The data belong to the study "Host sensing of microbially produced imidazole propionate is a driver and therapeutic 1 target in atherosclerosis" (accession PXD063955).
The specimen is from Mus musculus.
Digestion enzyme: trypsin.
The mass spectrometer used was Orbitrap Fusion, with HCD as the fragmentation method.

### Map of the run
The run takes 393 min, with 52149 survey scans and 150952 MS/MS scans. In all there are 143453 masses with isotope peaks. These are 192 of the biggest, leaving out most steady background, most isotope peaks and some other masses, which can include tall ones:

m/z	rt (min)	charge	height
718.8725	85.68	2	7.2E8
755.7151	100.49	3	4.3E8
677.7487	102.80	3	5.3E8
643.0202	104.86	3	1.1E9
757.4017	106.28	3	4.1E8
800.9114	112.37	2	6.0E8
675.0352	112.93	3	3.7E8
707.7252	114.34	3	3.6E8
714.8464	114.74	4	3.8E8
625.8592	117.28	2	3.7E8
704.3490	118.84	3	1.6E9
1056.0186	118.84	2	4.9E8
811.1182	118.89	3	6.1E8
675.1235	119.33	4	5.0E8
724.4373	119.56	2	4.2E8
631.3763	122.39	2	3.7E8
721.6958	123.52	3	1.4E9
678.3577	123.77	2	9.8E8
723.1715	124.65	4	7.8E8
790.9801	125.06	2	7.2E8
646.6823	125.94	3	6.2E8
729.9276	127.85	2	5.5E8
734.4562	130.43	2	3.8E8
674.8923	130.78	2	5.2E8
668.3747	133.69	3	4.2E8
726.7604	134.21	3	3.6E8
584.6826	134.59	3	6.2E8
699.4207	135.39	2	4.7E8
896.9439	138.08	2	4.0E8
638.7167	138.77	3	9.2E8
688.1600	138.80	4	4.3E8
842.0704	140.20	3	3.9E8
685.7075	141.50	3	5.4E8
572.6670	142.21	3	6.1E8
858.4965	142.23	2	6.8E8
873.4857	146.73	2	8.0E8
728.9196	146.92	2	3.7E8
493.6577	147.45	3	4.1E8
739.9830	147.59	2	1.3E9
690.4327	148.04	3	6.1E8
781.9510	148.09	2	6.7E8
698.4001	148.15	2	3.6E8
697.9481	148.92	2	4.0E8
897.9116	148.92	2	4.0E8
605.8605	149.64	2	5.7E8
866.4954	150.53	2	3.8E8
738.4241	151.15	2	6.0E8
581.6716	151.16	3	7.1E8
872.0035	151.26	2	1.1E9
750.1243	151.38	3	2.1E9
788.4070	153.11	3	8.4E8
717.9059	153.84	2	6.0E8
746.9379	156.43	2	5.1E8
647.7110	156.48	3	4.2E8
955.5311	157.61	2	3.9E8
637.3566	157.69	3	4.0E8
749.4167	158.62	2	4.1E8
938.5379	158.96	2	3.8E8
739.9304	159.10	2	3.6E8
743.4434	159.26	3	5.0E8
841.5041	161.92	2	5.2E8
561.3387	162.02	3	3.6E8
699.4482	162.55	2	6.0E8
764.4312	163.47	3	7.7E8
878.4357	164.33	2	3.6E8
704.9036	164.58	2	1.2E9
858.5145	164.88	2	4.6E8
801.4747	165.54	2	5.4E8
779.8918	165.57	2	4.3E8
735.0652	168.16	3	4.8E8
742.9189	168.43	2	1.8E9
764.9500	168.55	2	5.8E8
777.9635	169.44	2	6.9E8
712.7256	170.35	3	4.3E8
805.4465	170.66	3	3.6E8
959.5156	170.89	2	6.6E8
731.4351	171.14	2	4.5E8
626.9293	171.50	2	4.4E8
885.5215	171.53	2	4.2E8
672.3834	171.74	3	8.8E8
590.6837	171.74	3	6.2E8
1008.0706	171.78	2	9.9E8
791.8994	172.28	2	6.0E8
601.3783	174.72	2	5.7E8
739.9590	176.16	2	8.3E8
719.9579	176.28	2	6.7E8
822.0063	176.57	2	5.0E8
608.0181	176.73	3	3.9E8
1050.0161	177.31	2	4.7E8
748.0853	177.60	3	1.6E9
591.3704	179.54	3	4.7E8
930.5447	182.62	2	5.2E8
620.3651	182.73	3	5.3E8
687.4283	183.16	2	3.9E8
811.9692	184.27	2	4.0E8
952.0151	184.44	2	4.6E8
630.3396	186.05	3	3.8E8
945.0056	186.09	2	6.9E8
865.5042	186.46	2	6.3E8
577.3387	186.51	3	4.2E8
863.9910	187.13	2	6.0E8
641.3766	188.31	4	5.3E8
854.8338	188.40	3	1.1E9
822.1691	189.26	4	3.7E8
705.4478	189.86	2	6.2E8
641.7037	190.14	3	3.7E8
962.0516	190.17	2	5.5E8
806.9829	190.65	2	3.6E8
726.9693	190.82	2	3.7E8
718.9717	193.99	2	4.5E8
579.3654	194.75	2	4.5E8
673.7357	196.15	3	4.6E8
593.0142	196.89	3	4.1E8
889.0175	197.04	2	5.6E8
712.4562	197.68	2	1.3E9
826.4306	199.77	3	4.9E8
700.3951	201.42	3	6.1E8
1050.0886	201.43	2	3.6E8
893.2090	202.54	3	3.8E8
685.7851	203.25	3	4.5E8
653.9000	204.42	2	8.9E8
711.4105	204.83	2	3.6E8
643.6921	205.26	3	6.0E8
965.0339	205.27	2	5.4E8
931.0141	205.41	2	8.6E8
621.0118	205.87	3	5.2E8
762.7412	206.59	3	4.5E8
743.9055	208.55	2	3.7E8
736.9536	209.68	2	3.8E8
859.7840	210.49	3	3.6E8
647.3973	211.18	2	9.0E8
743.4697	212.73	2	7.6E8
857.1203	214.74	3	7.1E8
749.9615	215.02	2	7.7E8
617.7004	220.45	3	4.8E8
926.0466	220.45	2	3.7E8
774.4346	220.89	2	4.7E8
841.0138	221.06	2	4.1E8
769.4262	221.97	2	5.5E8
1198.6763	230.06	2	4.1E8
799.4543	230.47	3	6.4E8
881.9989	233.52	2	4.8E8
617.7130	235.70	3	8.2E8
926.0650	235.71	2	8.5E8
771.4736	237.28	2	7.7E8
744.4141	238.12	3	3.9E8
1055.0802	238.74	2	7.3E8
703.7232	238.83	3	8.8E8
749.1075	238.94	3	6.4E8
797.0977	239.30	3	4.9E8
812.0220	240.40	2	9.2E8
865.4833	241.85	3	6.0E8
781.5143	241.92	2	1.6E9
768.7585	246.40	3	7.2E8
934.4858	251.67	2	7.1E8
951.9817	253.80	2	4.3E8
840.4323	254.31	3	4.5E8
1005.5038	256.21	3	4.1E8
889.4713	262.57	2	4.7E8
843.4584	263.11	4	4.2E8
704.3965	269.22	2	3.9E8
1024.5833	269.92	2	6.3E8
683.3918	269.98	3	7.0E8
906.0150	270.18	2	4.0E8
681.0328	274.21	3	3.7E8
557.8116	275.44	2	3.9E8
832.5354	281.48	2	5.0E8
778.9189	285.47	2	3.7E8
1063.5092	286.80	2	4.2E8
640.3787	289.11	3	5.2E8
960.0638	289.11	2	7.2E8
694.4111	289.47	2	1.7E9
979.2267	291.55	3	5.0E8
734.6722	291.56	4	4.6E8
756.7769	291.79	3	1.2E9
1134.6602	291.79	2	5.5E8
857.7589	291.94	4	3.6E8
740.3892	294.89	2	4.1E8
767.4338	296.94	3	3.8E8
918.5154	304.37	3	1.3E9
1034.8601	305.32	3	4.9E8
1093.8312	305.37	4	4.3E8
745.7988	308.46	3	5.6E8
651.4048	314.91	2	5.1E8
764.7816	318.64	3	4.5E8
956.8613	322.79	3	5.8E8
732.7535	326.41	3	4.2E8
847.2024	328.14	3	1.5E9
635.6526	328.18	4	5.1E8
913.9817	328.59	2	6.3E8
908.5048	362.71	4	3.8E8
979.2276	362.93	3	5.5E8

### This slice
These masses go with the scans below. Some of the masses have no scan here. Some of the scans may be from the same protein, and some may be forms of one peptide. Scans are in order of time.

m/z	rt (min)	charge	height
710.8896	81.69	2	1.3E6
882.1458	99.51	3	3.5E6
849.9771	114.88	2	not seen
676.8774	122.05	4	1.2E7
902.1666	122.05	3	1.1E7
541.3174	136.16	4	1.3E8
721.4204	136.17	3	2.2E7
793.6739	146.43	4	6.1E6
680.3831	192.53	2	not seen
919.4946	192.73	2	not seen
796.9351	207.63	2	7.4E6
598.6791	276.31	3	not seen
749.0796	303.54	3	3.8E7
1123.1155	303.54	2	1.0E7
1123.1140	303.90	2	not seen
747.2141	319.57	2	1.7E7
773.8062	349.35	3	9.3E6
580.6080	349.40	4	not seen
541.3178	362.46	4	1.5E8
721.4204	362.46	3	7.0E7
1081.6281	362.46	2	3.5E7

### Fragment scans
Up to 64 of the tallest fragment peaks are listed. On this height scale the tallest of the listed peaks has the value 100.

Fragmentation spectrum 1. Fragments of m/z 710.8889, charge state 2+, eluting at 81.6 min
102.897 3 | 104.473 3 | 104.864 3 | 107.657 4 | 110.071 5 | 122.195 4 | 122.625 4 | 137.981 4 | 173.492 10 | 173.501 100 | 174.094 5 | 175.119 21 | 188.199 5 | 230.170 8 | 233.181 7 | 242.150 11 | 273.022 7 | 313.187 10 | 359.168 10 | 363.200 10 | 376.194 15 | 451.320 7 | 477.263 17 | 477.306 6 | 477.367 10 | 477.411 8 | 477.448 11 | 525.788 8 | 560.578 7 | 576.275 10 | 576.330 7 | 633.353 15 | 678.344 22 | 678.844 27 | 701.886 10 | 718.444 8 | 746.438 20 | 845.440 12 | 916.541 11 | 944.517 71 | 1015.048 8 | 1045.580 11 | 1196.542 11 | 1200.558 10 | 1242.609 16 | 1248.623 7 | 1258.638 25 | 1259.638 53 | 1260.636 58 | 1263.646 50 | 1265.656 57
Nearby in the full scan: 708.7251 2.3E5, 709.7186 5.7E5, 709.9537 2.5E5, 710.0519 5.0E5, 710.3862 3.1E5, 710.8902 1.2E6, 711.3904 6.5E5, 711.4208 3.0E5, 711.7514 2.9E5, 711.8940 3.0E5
Rank 1: [+304.2071]-GDVGLVAENSR 99%
Source protein: DNA ligase 1 (Lig1, P37913)
Peak labels: 175.119 is y1; 359.168 is y3-NH3; 376.194 is y3; 477.263 is b2; 576.275 is y5; 576.330 is b3; 633.353 is b4; 701.886 is p-H2O 2+; 718.444 is a5; 746.438 is b5; 845.440 is y8; 916.541 is b7; 944.517 is y9; 1045.580 is b8

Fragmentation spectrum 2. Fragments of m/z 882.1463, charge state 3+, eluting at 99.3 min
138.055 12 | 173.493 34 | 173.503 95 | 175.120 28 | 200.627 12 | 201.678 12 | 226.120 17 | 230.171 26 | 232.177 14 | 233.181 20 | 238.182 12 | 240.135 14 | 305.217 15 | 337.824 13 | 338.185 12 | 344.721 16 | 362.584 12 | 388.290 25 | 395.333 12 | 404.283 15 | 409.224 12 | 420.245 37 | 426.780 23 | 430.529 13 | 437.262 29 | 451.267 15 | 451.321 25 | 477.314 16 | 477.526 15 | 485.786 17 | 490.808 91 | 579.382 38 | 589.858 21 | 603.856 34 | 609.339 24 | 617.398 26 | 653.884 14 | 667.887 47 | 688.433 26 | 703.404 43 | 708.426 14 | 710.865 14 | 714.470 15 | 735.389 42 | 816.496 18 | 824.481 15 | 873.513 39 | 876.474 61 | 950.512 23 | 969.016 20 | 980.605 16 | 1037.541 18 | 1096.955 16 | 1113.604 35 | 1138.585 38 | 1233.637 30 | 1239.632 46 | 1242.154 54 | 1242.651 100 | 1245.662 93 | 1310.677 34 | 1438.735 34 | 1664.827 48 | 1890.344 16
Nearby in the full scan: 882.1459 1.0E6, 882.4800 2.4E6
Rank 1: [+304.2071]-DK[+304.2071]QPEQATTSNQVASLYR 99%
Source protein: DNA ligase 1 (Lig1, P37913)
Peak labels: 175.120 is y1; 305.217 is whole tag; 338.185 is y2; 420.245 is b1; 426.780 is b2 2+; 451.267 is y3; 490.808 is b3 2+; 603.856 is b5 2+; 609.339 is y5; 667.887 is b6 2+; 703.404 is b7 2+; 710.865 is y13-H2O 2+; 876.474 is p-NH3 3+; 950.512 is y8; 969.016 is b12 2+; 980.605 is b3; 1037.541 is y9; 1138.585 is y10; 1239.632 is y11; 1310.677 is y12; 1438.735 is y13; 1664.827 is y15

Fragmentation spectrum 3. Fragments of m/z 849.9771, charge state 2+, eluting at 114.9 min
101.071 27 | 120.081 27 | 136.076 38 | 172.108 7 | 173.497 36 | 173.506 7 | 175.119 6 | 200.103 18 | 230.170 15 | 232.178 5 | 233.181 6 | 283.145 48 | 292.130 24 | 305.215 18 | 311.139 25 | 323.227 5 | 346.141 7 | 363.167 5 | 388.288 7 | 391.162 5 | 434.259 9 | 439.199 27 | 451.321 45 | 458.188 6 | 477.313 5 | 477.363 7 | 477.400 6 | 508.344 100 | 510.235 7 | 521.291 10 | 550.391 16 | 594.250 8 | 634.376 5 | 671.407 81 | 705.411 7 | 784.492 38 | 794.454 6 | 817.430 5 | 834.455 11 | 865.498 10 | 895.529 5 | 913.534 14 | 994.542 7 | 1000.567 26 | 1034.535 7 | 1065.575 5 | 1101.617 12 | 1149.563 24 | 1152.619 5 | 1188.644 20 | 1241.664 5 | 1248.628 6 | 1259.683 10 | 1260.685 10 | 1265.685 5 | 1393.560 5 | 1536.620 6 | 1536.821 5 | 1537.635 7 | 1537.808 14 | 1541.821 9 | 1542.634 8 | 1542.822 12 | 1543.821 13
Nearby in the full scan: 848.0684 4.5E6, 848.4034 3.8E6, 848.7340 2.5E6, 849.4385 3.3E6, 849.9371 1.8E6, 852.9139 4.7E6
Rank 1: [+304.2071]-ESLAEAEDVK[+304.2071] 99%
Source protein: a variant or close relative of DNA ligase 1 (Lig1, P37913)
Peak labels: 305.215 is whole tag; 434.259 is b1; 451.321 is y1; 521.291 is b2; 550.391 is y2; 634.376 is b3; 705.411 is b4; 794.454 is y4; 834.455 is b5; 865.498 is y5; 994.542 is y6; 1034.535 is b7; 1065.575 is y7; 1149.563 is b8; 1248.628 is b9; 1265.685 is y9

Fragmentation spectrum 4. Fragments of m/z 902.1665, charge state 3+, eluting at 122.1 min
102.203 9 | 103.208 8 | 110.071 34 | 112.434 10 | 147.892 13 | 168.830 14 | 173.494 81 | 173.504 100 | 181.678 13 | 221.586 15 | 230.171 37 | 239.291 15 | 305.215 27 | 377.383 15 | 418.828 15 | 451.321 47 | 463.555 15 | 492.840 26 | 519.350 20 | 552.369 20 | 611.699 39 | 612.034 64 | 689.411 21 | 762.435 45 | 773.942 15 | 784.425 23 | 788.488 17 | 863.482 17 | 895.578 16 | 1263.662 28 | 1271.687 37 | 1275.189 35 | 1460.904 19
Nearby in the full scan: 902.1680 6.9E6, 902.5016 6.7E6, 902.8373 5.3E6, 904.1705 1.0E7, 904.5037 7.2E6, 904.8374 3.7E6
Rank 1: [+304.2071]-TIQDTLEEQNEDK[+304.2071]TK[+304.2071] 90%
Source protein: DNA ligase 1 (Lig1, P37913)
Peak labels: 305.215 is whole tag; 451.321 is y1; 492.840 is y3 2+; 519.350 is b2; 552.369 is y2; 762.435 is b4; 863.482 is b5

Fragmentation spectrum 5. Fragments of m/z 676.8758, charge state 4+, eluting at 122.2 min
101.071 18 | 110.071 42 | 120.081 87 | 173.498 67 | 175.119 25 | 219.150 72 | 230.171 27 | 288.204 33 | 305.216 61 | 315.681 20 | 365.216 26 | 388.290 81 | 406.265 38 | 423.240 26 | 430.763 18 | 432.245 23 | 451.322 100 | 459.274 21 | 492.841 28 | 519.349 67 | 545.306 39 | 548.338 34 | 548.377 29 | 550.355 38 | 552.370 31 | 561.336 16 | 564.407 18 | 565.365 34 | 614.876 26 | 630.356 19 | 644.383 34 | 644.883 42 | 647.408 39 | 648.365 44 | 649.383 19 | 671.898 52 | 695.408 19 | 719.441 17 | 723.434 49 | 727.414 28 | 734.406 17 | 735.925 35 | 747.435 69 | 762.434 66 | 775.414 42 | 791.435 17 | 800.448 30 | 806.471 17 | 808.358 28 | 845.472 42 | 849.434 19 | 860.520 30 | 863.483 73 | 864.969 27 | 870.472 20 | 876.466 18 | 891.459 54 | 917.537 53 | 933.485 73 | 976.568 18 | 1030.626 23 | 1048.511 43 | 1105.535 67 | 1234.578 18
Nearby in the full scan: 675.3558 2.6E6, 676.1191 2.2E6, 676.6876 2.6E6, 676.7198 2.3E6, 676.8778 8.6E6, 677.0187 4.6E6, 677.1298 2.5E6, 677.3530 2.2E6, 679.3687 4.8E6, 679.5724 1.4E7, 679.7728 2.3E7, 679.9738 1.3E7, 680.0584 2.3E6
Same neutral mass as scan 4, in a different charge state and at about the same time. Recurring here: that scan's b2, b4, b5, y1, y2 and y3 2+.
Rank 1: [+304.2071]-TIQDTLEEQNEDK[+304.2071]TK[+304.2071] 99%
Source protein: DNA ligase 1 (Lig1, P37913)
Peak labels: 101.071 is imm(Q); 305.216 is whole tag; 406.265 is b1; 451.322 is y1; 492.841 is y3 2+; 519.349 is b2; 550.355 is y4 2+; 552.370 is y2; 614.876 is y5 2+; 647.408 is b3; 648.365 is y11 3+; 649.383 is DK[+304.2071]T internal; 671.898 is y6 2+; 727.414 is y7-NH3 2+; 735.925 is y7 2+; 762.434 is b4; 800.448 is y8 2+; 845.472 is b5-H2O; 863.483 is b5; 864.969 is y9 2+; 976.568 is b6
Likely co-fragmented peptide: [+304.2071]-AGQSVIGLQM[+15.9949]GTNK[+304.2071] [z=3] - 561.336 is b3; 565.365 is y2; 723.434 is y4; 747.435 is b5; 860.520 is b6; 870.472 is y5; 917.537 is b7; 1030.626 is b8

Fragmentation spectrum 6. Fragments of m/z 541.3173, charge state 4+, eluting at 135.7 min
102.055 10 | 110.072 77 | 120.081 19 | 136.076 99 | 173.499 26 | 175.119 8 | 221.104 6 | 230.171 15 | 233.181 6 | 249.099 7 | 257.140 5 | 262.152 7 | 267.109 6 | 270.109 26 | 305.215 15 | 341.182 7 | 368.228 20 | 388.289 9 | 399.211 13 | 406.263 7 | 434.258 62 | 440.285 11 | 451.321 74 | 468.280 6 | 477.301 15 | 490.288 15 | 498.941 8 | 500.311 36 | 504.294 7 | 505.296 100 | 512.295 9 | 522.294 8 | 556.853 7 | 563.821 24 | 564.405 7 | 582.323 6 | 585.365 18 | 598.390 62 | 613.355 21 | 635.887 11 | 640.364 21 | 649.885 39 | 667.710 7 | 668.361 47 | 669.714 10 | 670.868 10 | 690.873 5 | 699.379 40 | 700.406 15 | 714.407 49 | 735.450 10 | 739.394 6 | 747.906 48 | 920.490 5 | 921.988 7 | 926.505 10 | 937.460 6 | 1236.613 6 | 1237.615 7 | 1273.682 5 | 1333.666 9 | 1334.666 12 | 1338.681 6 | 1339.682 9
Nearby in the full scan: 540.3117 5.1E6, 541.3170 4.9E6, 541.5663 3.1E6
Rank 1: [+304.2071]-FK[+304.2071]DLGEEHFK[+304.2071] 99%
Source protein: Albumin (ALB, P02769, Bos taurus), a common contaminant
Peak labels: 102.055 is imm(E); 110.072 is imm(H); 120.081 is imm(F); 305.215 is whole tag; 368.228 is y3 2+; 451.321 is y1; 500.311 is b3 2+; 522.294 is b8 3+; 556.853 is b4 2+; 582.323 is y7 2+; 585.365 is b5 2+; 598.390 is y2; 649.885 is b6 2+; 714.407 is b7 2+; 735.450 is y3

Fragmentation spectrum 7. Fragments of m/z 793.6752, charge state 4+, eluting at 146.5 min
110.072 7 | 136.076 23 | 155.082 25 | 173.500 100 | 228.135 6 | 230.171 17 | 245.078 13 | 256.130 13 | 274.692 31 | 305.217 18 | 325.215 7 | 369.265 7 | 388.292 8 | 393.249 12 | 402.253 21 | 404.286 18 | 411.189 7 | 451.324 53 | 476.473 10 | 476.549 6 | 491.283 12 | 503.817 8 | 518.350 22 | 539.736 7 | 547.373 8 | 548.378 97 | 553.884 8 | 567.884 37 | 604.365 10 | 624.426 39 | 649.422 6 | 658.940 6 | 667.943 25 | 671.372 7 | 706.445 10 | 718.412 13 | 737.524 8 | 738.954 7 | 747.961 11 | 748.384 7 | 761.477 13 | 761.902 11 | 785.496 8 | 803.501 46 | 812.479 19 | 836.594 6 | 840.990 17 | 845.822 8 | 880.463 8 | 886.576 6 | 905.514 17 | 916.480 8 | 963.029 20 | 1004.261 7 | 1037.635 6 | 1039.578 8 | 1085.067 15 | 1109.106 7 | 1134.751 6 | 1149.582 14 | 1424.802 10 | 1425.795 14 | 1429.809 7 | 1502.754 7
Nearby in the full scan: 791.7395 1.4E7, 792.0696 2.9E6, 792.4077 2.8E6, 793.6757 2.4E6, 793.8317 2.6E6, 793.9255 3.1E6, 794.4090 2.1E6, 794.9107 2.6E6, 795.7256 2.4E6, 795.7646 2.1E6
Rank 1: [+304.2071]-K[+304.2071]VAQVLSC[+57.0215]EGEDEDEAPGTPK[+304.2071] 99%
Source protein: DNA ligase 1 (Lig1, P37913)
Peak labels: 155.082 is PG internal; 228.135 is QV internal; 245.078 is ED internal; 256.130 is PGT internal; 274.692 is y2 2+; 305.217 is whole tag; 325.215 is y3 2+; 369.265 is b1 2+; 393.249 is y5-H2O 2+; 402.253 is y5 2+; 451.324 is y1; 518.350 is b4 2+; 548.378 is y2; 567.884 is b5 2+; 624.426 is b6 2+; 649.422 is y3; 658.940 is b7-H2O 2+; 667.943 is b7 2+; 706.445 is y4; 737.524 is b1; 738.954 is b8-H2O 2+; 747.961 is b8 2+; 785.496 is y5-H2O; 803.501 is y5; 812.479 is b9 2+; 836.594 is b2; 840.990 is b10 2+; 905.514 is b11 2+; 963.029 is b12 2+; 1085.067 is b14 2+; 1134.751 is b5; 1149.582 is b15 2+

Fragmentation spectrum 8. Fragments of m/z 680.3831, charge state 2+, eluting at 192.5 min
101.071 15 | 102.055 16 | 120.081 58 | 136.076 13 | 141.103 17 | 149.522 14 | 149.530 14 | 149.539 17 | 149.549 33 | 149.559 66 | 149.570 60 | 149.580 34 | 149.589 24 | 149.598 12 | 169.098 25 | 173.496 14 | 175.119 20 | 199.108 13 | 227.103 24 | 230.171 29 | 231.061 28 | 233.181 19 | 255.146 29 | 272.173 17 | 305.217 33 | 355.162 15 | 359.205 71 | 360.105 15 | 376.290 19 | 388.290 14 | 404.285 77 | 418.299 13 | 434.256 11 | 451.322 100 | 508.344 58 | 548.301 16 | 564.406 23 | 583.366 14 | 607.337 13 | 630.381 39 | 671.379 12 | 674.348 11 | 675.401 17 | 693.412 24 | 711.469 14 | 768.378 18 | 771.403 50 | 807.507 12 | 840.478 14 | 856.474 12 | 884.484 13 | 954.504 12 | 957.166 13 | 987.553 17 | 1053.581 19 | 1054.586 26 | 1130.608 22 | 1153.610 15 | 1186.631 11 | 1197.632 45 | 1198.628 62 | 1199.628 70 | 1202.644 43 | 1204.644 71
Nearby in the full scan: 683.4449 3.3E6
Rank 1: [+304.2071]-TLSSFFTPR 90%
Source protein: DNA ligase 1 (Lig1, P37913)
Peak labels: 120.081 is imm(F); 175.119 is y1; 255.146 is y2-NH3; 272.173 is y2; 305.217 is whole tag; 671.379 is p-H2O 2+; 675.401 is b4-H2O; 693.412 is b4; 840.478 is b5; 954.504 is y8; 987.553 is b6

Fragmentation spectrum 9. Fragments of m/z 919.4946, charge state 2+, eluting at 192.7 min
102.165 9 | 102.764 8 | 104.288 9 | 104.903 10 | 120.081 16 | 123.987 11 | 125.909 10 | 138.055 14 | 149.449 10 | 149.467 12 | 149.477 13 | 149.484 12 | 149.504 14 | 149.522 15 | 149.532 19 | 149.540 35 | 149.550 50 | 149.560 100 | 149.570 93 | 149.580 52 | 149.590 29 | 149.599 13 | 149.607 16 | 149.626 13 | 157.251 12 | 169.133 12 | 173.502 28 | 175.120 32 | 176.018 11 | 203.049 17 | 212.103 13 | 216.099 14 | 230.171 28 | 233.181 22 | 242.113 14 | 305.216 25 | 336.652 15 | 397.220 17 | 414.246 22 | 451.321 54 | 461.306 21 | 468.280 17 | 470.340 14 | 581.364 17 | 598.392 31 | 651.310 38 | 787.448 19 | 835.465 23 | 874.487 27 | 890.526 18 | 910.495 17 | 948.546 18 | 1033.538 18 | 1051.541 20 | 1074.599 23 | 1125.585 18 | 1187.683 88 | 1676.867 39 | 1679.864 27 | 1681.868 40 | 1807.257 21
Rank 1: [+304.2071]-C[+57.0215]ADLSLSPIYPAAR 90%
Source protein: DNA ligase 1 (Lig1, P37913)
Peak labels: 175.120 is y1; 305.216 is whole tag; 397.220 is y4-NH3; 414.246 is y4; 651.310 is b3; 787.448 is y7; 874.487 is y8; 910.495 is p-H2O 2+; 1033.538 is b7-H2O; 1051.541 is b7; 1074.599 is y10; 1187.683 is y11

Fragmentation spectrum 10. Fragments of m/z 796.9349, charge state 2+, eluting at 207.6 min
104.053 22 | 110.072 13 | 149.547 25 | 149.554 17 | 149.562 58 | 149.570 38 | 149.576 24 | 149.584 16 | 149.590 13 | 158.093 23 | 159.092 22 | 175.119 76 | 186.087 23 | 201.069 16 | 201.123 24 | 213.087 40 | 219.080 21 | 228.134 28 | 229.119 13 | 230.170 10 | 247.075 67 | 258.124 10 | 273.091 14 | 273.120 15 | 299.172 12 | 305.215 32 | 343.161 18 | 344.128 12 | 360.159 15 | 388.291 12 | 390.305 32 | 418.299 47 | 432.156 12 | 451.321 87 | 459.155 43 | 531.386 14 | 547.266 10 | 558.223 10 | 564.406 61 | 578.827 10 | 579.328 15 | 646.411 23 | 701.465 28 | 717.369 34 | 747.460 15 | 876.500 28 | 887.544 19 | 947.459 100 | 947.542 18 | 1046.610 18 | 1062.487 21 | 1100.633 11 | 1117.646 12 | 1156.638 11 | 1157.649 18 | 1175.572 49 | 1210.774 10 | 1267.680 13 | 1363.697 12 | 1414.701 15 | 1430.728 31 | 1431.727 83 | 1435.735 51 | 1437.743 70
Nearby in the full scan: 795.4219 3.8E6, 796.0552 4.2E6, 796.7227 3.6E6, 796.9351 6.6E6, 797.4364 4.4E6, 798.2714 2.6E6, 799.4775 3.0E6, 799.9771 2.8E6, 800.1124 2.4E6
Rank 1: [+304.2071]-ILDTEAVAWDR 99%
Source protein: DNA ligase 1 (Lig1, P37913)
Peak labels: 158.093 is y1-NH3; 159.092 is imm(W); 175.119 is y1; 273.120 is y2-NH3; 305.215 is whole tag; 390.305 is a1; 418.299 is b1; 531.386 is b2; 547.266 is y4; 646.411 is b3; 717.369 is y6; 747.460 is b4; 876.500 is b5; 947.459 is y8; 947.542 is b6; 1046.610 is b7; 1062.487 is y9; 1117.646 is b8; 1175.572 is y10

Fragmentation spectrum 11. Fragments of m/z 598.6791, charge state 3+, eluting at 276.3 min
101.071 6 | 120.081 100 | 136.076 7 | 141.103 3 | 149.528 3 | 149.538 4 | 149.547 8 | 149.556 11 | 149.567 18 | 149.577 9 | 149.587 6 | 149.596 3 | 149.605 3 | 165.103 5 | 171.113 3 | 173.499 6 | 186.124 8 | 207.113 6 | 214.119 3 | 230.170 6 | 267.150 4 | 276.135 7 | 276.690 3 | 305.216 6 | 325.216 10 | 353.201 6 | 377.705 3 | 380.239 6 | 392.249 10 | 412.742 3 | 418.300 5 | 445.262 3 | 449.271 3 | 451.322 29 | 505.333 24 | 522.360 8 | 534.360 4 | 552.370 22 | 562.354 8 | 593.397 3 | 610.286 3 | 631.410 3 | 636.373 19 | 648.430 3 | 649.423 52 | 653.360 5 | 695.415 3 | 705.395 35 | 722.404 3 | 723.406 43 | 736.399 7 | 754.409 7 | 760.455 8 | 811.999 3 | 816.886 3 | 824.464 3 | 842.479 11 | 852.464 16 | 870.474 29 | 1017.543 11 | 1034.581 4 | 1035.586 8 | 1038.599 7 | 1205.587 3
Rank 1: [+304.2071]-SIMSFFQPTK[+304.2071] 99%
Source protein: DNA ligase 1 (Lig1, P37913)
Peak labels: 101.071 is imm(Q); 120.081 is imm(F); 276.135 is FQ internal; 276.690 is y2 2+; 305.216 is whole tag; 325.216 is y3 2+; 380.239 is y4-H2O 2+; 392.249 is b1; 451.322 is y1; 505.333 is b2; 534.360 is y2-H2O; 552.370 is y2; 631.410 is y3-H2O; 636.373 is b3; 649.423 is y3; 695.415 is a4; 705.395 is b4-H2O; 723.406 is b4; 760.455 is y4-NH3; 842.479 is a5; 852.464 is b5-H2O; 870.474 is b5; 1017.543 is b6

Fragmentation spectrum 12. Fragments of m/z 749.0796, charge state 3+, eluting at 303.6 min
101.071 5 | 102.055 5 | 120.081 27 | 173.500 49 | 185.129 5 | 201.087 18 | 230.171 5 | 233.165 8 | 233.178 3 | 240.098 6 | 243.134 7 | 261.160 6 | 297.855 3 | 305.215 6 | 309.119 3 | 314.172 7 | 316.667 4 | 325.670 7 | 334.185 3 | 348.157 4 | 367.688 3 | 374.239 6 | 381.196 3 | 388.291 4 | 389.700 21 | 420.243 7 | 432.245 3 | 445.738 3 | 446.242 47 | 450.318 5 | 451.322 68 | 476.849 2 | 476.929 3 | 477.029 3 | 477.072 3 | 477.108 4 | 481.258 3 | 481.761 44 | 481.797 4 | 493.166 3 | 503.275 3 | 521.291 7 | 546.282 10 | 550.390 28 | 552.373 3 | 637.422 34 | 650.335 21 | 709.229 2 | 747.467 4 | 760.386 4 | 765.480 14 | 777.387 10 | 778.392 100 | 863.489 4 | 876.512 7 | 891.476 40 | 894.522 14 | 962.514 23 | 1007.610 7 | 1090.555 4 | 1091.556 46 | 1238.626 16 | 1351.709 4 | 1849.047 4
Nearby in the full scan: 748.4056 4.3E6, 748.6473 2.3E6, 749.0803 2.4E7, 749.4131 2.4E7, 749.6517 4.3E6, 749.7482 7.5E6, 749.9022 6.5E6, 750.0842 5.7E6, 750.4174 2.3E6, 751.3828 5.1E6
Rank 1: [+304.2071]-DTEQIAEFLEQSVK[+304.2071] 99%
Source protein: DNA ligase 1 (Lig1, P37913)
Peak labels: 101.071 is imm(Q); 102.055 is imm(E); 120.081 is imm(F); 185.129 is IA internal; 201.087 is AE internal; 233.165 is FL-CO internal; 243.134 is LE internal; 261.160 is FL internal; 305.215 is whole tag; 314.172 is IAE internal; 348.157 is AEF internal; 374.239 is y4-H2O 2+; 420.243 is b1; 451.322 is y1; 503.275 is b2-H2O; 521.291 is b2; 550.390 is y2; 637.422 is y3; 650.335 is b3; 747.467 is y4-H2O; 760.386 is b4-H2O; 765.480 is y4; 778.392 is b4; 876.512 is y5-H2O; 891.476 is b5; 894.522 is y5; 962.514 is b6; 1007.610 is y6; 1091.556 is b7; 1238.626 is b8; 1351.709 is b9

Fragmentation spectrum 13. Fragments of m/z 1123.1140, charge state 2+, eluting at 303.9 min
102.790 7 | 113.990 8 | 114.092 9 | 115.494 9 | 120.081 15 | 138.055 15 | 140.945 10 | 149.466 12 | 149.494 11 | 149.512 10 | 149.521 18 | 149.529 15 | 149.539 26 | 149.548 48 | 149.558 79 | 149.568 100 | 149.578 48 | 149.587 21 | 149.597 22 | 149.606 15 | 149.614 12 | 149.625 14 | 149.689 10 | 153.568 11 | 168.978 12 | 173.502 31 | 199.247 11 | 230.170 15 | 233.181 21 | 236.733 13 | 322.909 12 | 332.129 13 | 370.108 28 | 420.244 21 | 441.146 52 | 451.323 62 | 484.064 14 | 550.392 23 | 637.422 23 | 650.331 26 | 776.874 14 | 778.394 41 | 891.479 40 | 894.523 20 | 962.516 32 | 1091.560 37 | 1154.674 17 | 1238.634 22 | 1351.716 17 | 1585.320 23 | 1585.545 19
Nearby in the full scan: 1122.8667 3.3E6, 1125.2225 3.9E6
Same neutral mass as scan 12, at another charge and at about the same time. Recurring here: scan 12's b6, b7, b8, b9, y1, y2, y3 and y5.
Rank 1: [+304.2071]-DTEQIAEFLEQSVK[+304.2071] 99%
Source protein: DNA ligase 1 (Lig1, P37913)
Peak labels: 120.081 is imm(F); 420.244 is b1; 451.323 is y1; 550.392 is y2; 637.422 is y3; 650.331 is b3; 778.394 is b4; 891.479 is b5; 894.523 is y5; 962.516 is b6; 1091.560 is b7; 1154.674 is y7; 1238.634 is b8; 1351.716 is b9

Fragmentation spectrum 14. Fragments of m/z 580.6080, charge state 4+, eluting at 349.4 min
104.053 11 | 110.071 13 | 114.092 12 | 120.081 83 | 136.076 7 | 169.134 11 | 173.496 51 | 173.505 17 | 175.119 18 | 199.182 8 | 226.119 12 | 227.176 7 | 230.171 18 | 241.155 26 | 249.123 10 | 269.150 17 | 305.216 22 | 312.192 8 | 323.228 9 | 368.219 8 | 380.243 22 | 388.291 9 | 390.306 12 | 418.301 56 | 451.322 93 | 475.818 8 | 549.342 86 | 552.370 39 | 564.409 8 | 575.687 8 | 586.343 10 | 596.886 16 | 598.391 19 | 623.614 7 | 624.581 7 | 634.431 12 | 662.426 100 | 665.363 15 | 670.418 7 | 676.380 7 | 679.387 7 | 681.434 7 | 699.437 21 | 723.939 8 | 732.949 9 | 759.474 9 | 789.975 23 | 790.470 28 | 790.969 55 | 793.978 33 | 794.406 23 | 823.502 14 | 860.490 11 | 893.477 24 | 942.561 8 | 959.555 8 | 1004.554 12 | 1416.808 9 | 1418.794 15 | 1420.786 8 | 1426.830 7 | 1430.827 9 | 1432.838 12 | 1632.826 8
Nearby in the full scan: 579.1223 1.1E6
Rank 1: [+304.2071]-LMLPPPPLTISGVFTK[+304.2071] 99%
Source protein: DNA ligase 1 (Lig1, P37913)
Peak labels: 104.053 is imm(M); 120.081 is imm(F); 249.123 is FT internal; 305.216 is whole tag; 312.192 is PLT internal; 390.306 is a1; 418.301 is b1; 451.322 is y1; 549.342 is b2; 552.370 is y2; 634.431 is a3; 662.426 is b3; 681.434 is y3-H2O; 699.437 is y3; 723.939 is y11-NH3 2+; 759.474 is b4; 942.561 is y6

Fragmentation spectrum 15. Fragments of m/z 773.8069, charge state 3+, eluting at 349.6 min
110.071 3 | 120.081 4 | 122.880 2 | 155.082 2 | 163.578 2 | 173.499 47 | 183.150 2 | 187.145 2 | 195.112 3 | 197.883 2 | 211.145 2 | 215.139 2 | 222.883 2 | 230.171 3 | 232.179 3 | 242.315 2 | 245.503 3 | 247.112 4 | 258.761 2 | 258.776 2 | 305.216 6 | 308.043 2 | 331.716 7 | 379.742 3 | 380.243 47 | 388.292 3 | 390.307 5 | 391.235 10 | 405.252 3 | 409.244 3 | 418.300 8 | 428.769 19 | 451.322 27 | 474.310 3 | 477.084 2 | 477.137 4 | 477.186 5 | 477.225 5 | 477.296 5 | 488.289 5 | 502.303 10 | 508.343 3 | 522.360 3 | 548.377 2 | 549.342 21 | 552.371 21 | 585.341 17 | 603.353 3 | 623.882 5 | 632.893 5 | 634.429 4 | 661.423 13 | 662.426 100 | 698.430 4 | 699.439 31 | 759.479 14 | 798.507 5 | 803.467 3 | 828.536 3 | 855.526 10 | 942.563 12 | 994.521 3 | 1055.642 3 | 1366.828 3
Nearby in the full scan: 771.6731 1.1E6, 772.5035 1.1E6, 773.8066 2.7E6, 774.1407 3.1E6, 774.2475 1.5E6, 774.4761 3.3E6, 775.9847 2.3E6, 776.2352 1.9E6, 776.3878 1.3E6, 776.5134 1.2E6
The same neutral mass as scan 14, in a different charge state and at about the same time. The peaks in common include that scan's b1, b2, b3, b4, y1, y2, y3 and y6.
Rank 1: [+304.2071]-LMLPPPPLTISGVFTK[+304.2071] 99%
Source protein: DNA ligase 1 (Lig1, P37913)
Peak labels: 120.081 is imm(F); 183.150 is LP-CO internal; 187.145 is LT-CO internal; 195.112 is PP internal; 211.145 is LP internal; 215.139 is LT internal; 305.216 is whole tag; 390.307 is a1; 405.252 is LPPP internal; 409.244 is PPLT internal; 418.300 is b1; 451.322 is y1; 502.303 is PPPPL internal; 549.342 is b2; 552.371 is y2; 603.353 is PPPPLT internal; 634.429 is a3; 662.426 is b3; 699.439 is y3; 759.479 is b4; 798.507 is y4; 855.526 is y5; 942.563 is y6; 1055.642 is y7; 1366.828 is y10

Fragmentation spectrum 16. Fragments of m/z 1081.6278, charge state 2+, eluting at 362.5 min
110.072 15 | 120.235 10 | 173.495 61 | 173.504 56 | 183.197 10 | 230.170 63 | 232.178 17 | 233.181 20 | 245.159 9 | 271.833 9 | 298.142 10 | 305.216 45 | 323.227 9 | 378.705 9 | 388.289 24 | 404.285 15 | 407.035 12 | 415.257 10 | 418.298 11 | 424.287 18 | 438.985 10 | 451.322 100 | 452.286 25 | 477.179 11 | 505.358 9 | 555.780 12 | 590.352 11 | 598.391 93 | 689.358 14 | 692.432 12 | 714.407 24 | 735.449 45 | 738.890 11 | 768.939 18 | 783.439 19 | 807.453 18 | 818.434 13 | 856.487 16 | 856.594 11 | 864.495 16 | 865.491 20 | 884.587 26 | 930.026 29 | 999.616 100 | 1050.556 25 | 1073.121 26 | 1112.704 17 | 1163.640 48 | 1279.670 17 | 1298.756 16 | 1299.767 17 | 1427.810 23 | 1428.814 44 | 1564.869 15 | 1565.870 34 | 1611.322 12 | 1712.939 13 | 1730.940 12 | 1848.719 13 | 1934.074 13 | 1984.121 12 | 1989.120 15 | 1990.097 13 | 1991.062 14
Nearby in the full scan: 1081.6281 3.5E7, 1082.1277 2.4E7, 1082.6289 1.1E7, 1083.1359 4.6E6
Same neutral mass as scan 6, at another charge, but 227 min later. Recurring here: scan 6's b7 2+, y1, y2 and y3.
Rank 1: [+304.2071]-FK[+304.2071]DLGEEHFK[+304.2071] 99%
Source protein: Albumin (ALB, P02769, Bos taurus), a common contaminant
Peak labels: 110.072 is imm(H); 305.216 is whole tag; 424.287 is a1; 451.322 is y1; 452.286 is b1; 598.391 is y2; 714.407 is b7 2+; 735.449 is y3; 856.594 is a2; 864.495 is y4; 884.587 is b2; 999.616 is b3; 1050.556 is y6; 1073.121 is p-NH3 2+; 1112.704 is b4; 1163.640 is y7; 1298.756 is b6; 1299.767 is b6 isotope; 1427.810 is b7; 1564.869 is b8

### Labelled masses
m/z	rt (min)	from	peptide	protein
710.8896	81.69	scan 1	[+304.2071]-GDVGLVAENSR	Lig1
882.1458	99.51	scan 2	[+304.2071]-DK[+304.2071]QPEQATTSNQVASLYR	Lig1
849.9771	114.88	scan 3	[+304.2071]-ESLAEAEDVK[+304.2071]	a variant or close relative of Lig1
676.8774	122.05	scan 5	[+304.2071]-TIQDTLEEQNEDK[+304.2071]TK[+304.2071]	Lig1
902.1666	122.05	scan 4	[+304.2071]-TIQDTLEEQNEDK[+304.2071]TK[+304.2071]	Lig1
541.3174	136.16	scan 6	[+304.2071]-FK[+304.2071]DLGEEHFK[+304.2071]	ALB of Bos taurus, a contaminant
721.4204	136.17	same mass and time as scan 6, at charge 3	[+304.2071]-FK[+304.2071]DLGEEHFK[+304.2071]	ALB of Bos taurus, a contaminant
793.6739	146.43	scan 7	[+304.2071]-K[+304.2071]VAQVLSC[+57.0215]EGEDEDEAPGTPK[+304.2071]	Lig1
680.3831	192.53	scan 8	[+304.2071]-TLSSFFTPR	Lig1
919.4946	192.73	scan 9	[+304.2071]-C[+57.0215]ADLSLSPIYPAAR	Lig1
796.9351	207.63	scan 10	[+304.2071]-ILDTEAVAWDR	Lig1
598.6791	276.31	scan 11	[+304.2071]-SIMSFFQPTK[+304.2071]	Lig1
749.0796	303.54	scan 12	[+304.2071]-DTEQIAEFLEQSVK[+304.2071]	Lig1
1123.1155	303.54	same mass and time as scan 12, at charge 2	[+304.2071]-DTEQIAEFLEQSVK[+304.2071]	Lig1
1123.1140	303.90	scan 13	[+304.2071]-DTEQIAEFLEQSVK[+304.2071]	Lig1
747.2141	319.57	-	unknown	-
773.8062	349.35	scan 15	[+304.2071]-LMLPPPPLTISGVFTK[+304.2071]	Lig1
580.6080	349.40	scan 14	[+304.2071]-LMLPPPPLTISGVFTK[+304.2071]	Lig1
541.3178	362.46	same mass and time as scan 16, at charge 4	[+304.2071]-FK[+304.2071]DLGEEHFK[+304.2071]	ALB of Bos taurus, a contaminant
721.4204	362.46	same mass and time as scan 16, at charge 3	[+304.2071]-FK[+304.2071]DLGEEHFK[+304.2071]	ALB of Bos taurus, a contaminant
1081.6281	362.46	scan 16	[+304.2071]-FK[+304.2071]DLGEEHFK[+304.2071]	ALB of Bos taurus, a contaminant

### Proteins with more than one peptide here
- Scans 1, 2, 3, 4, 5, 7, 8, 9, 10, 11, 12, 13, 14 and 15: 11 peptides of DNA ligase 1 (Lig1, P37913) or of its close relatives.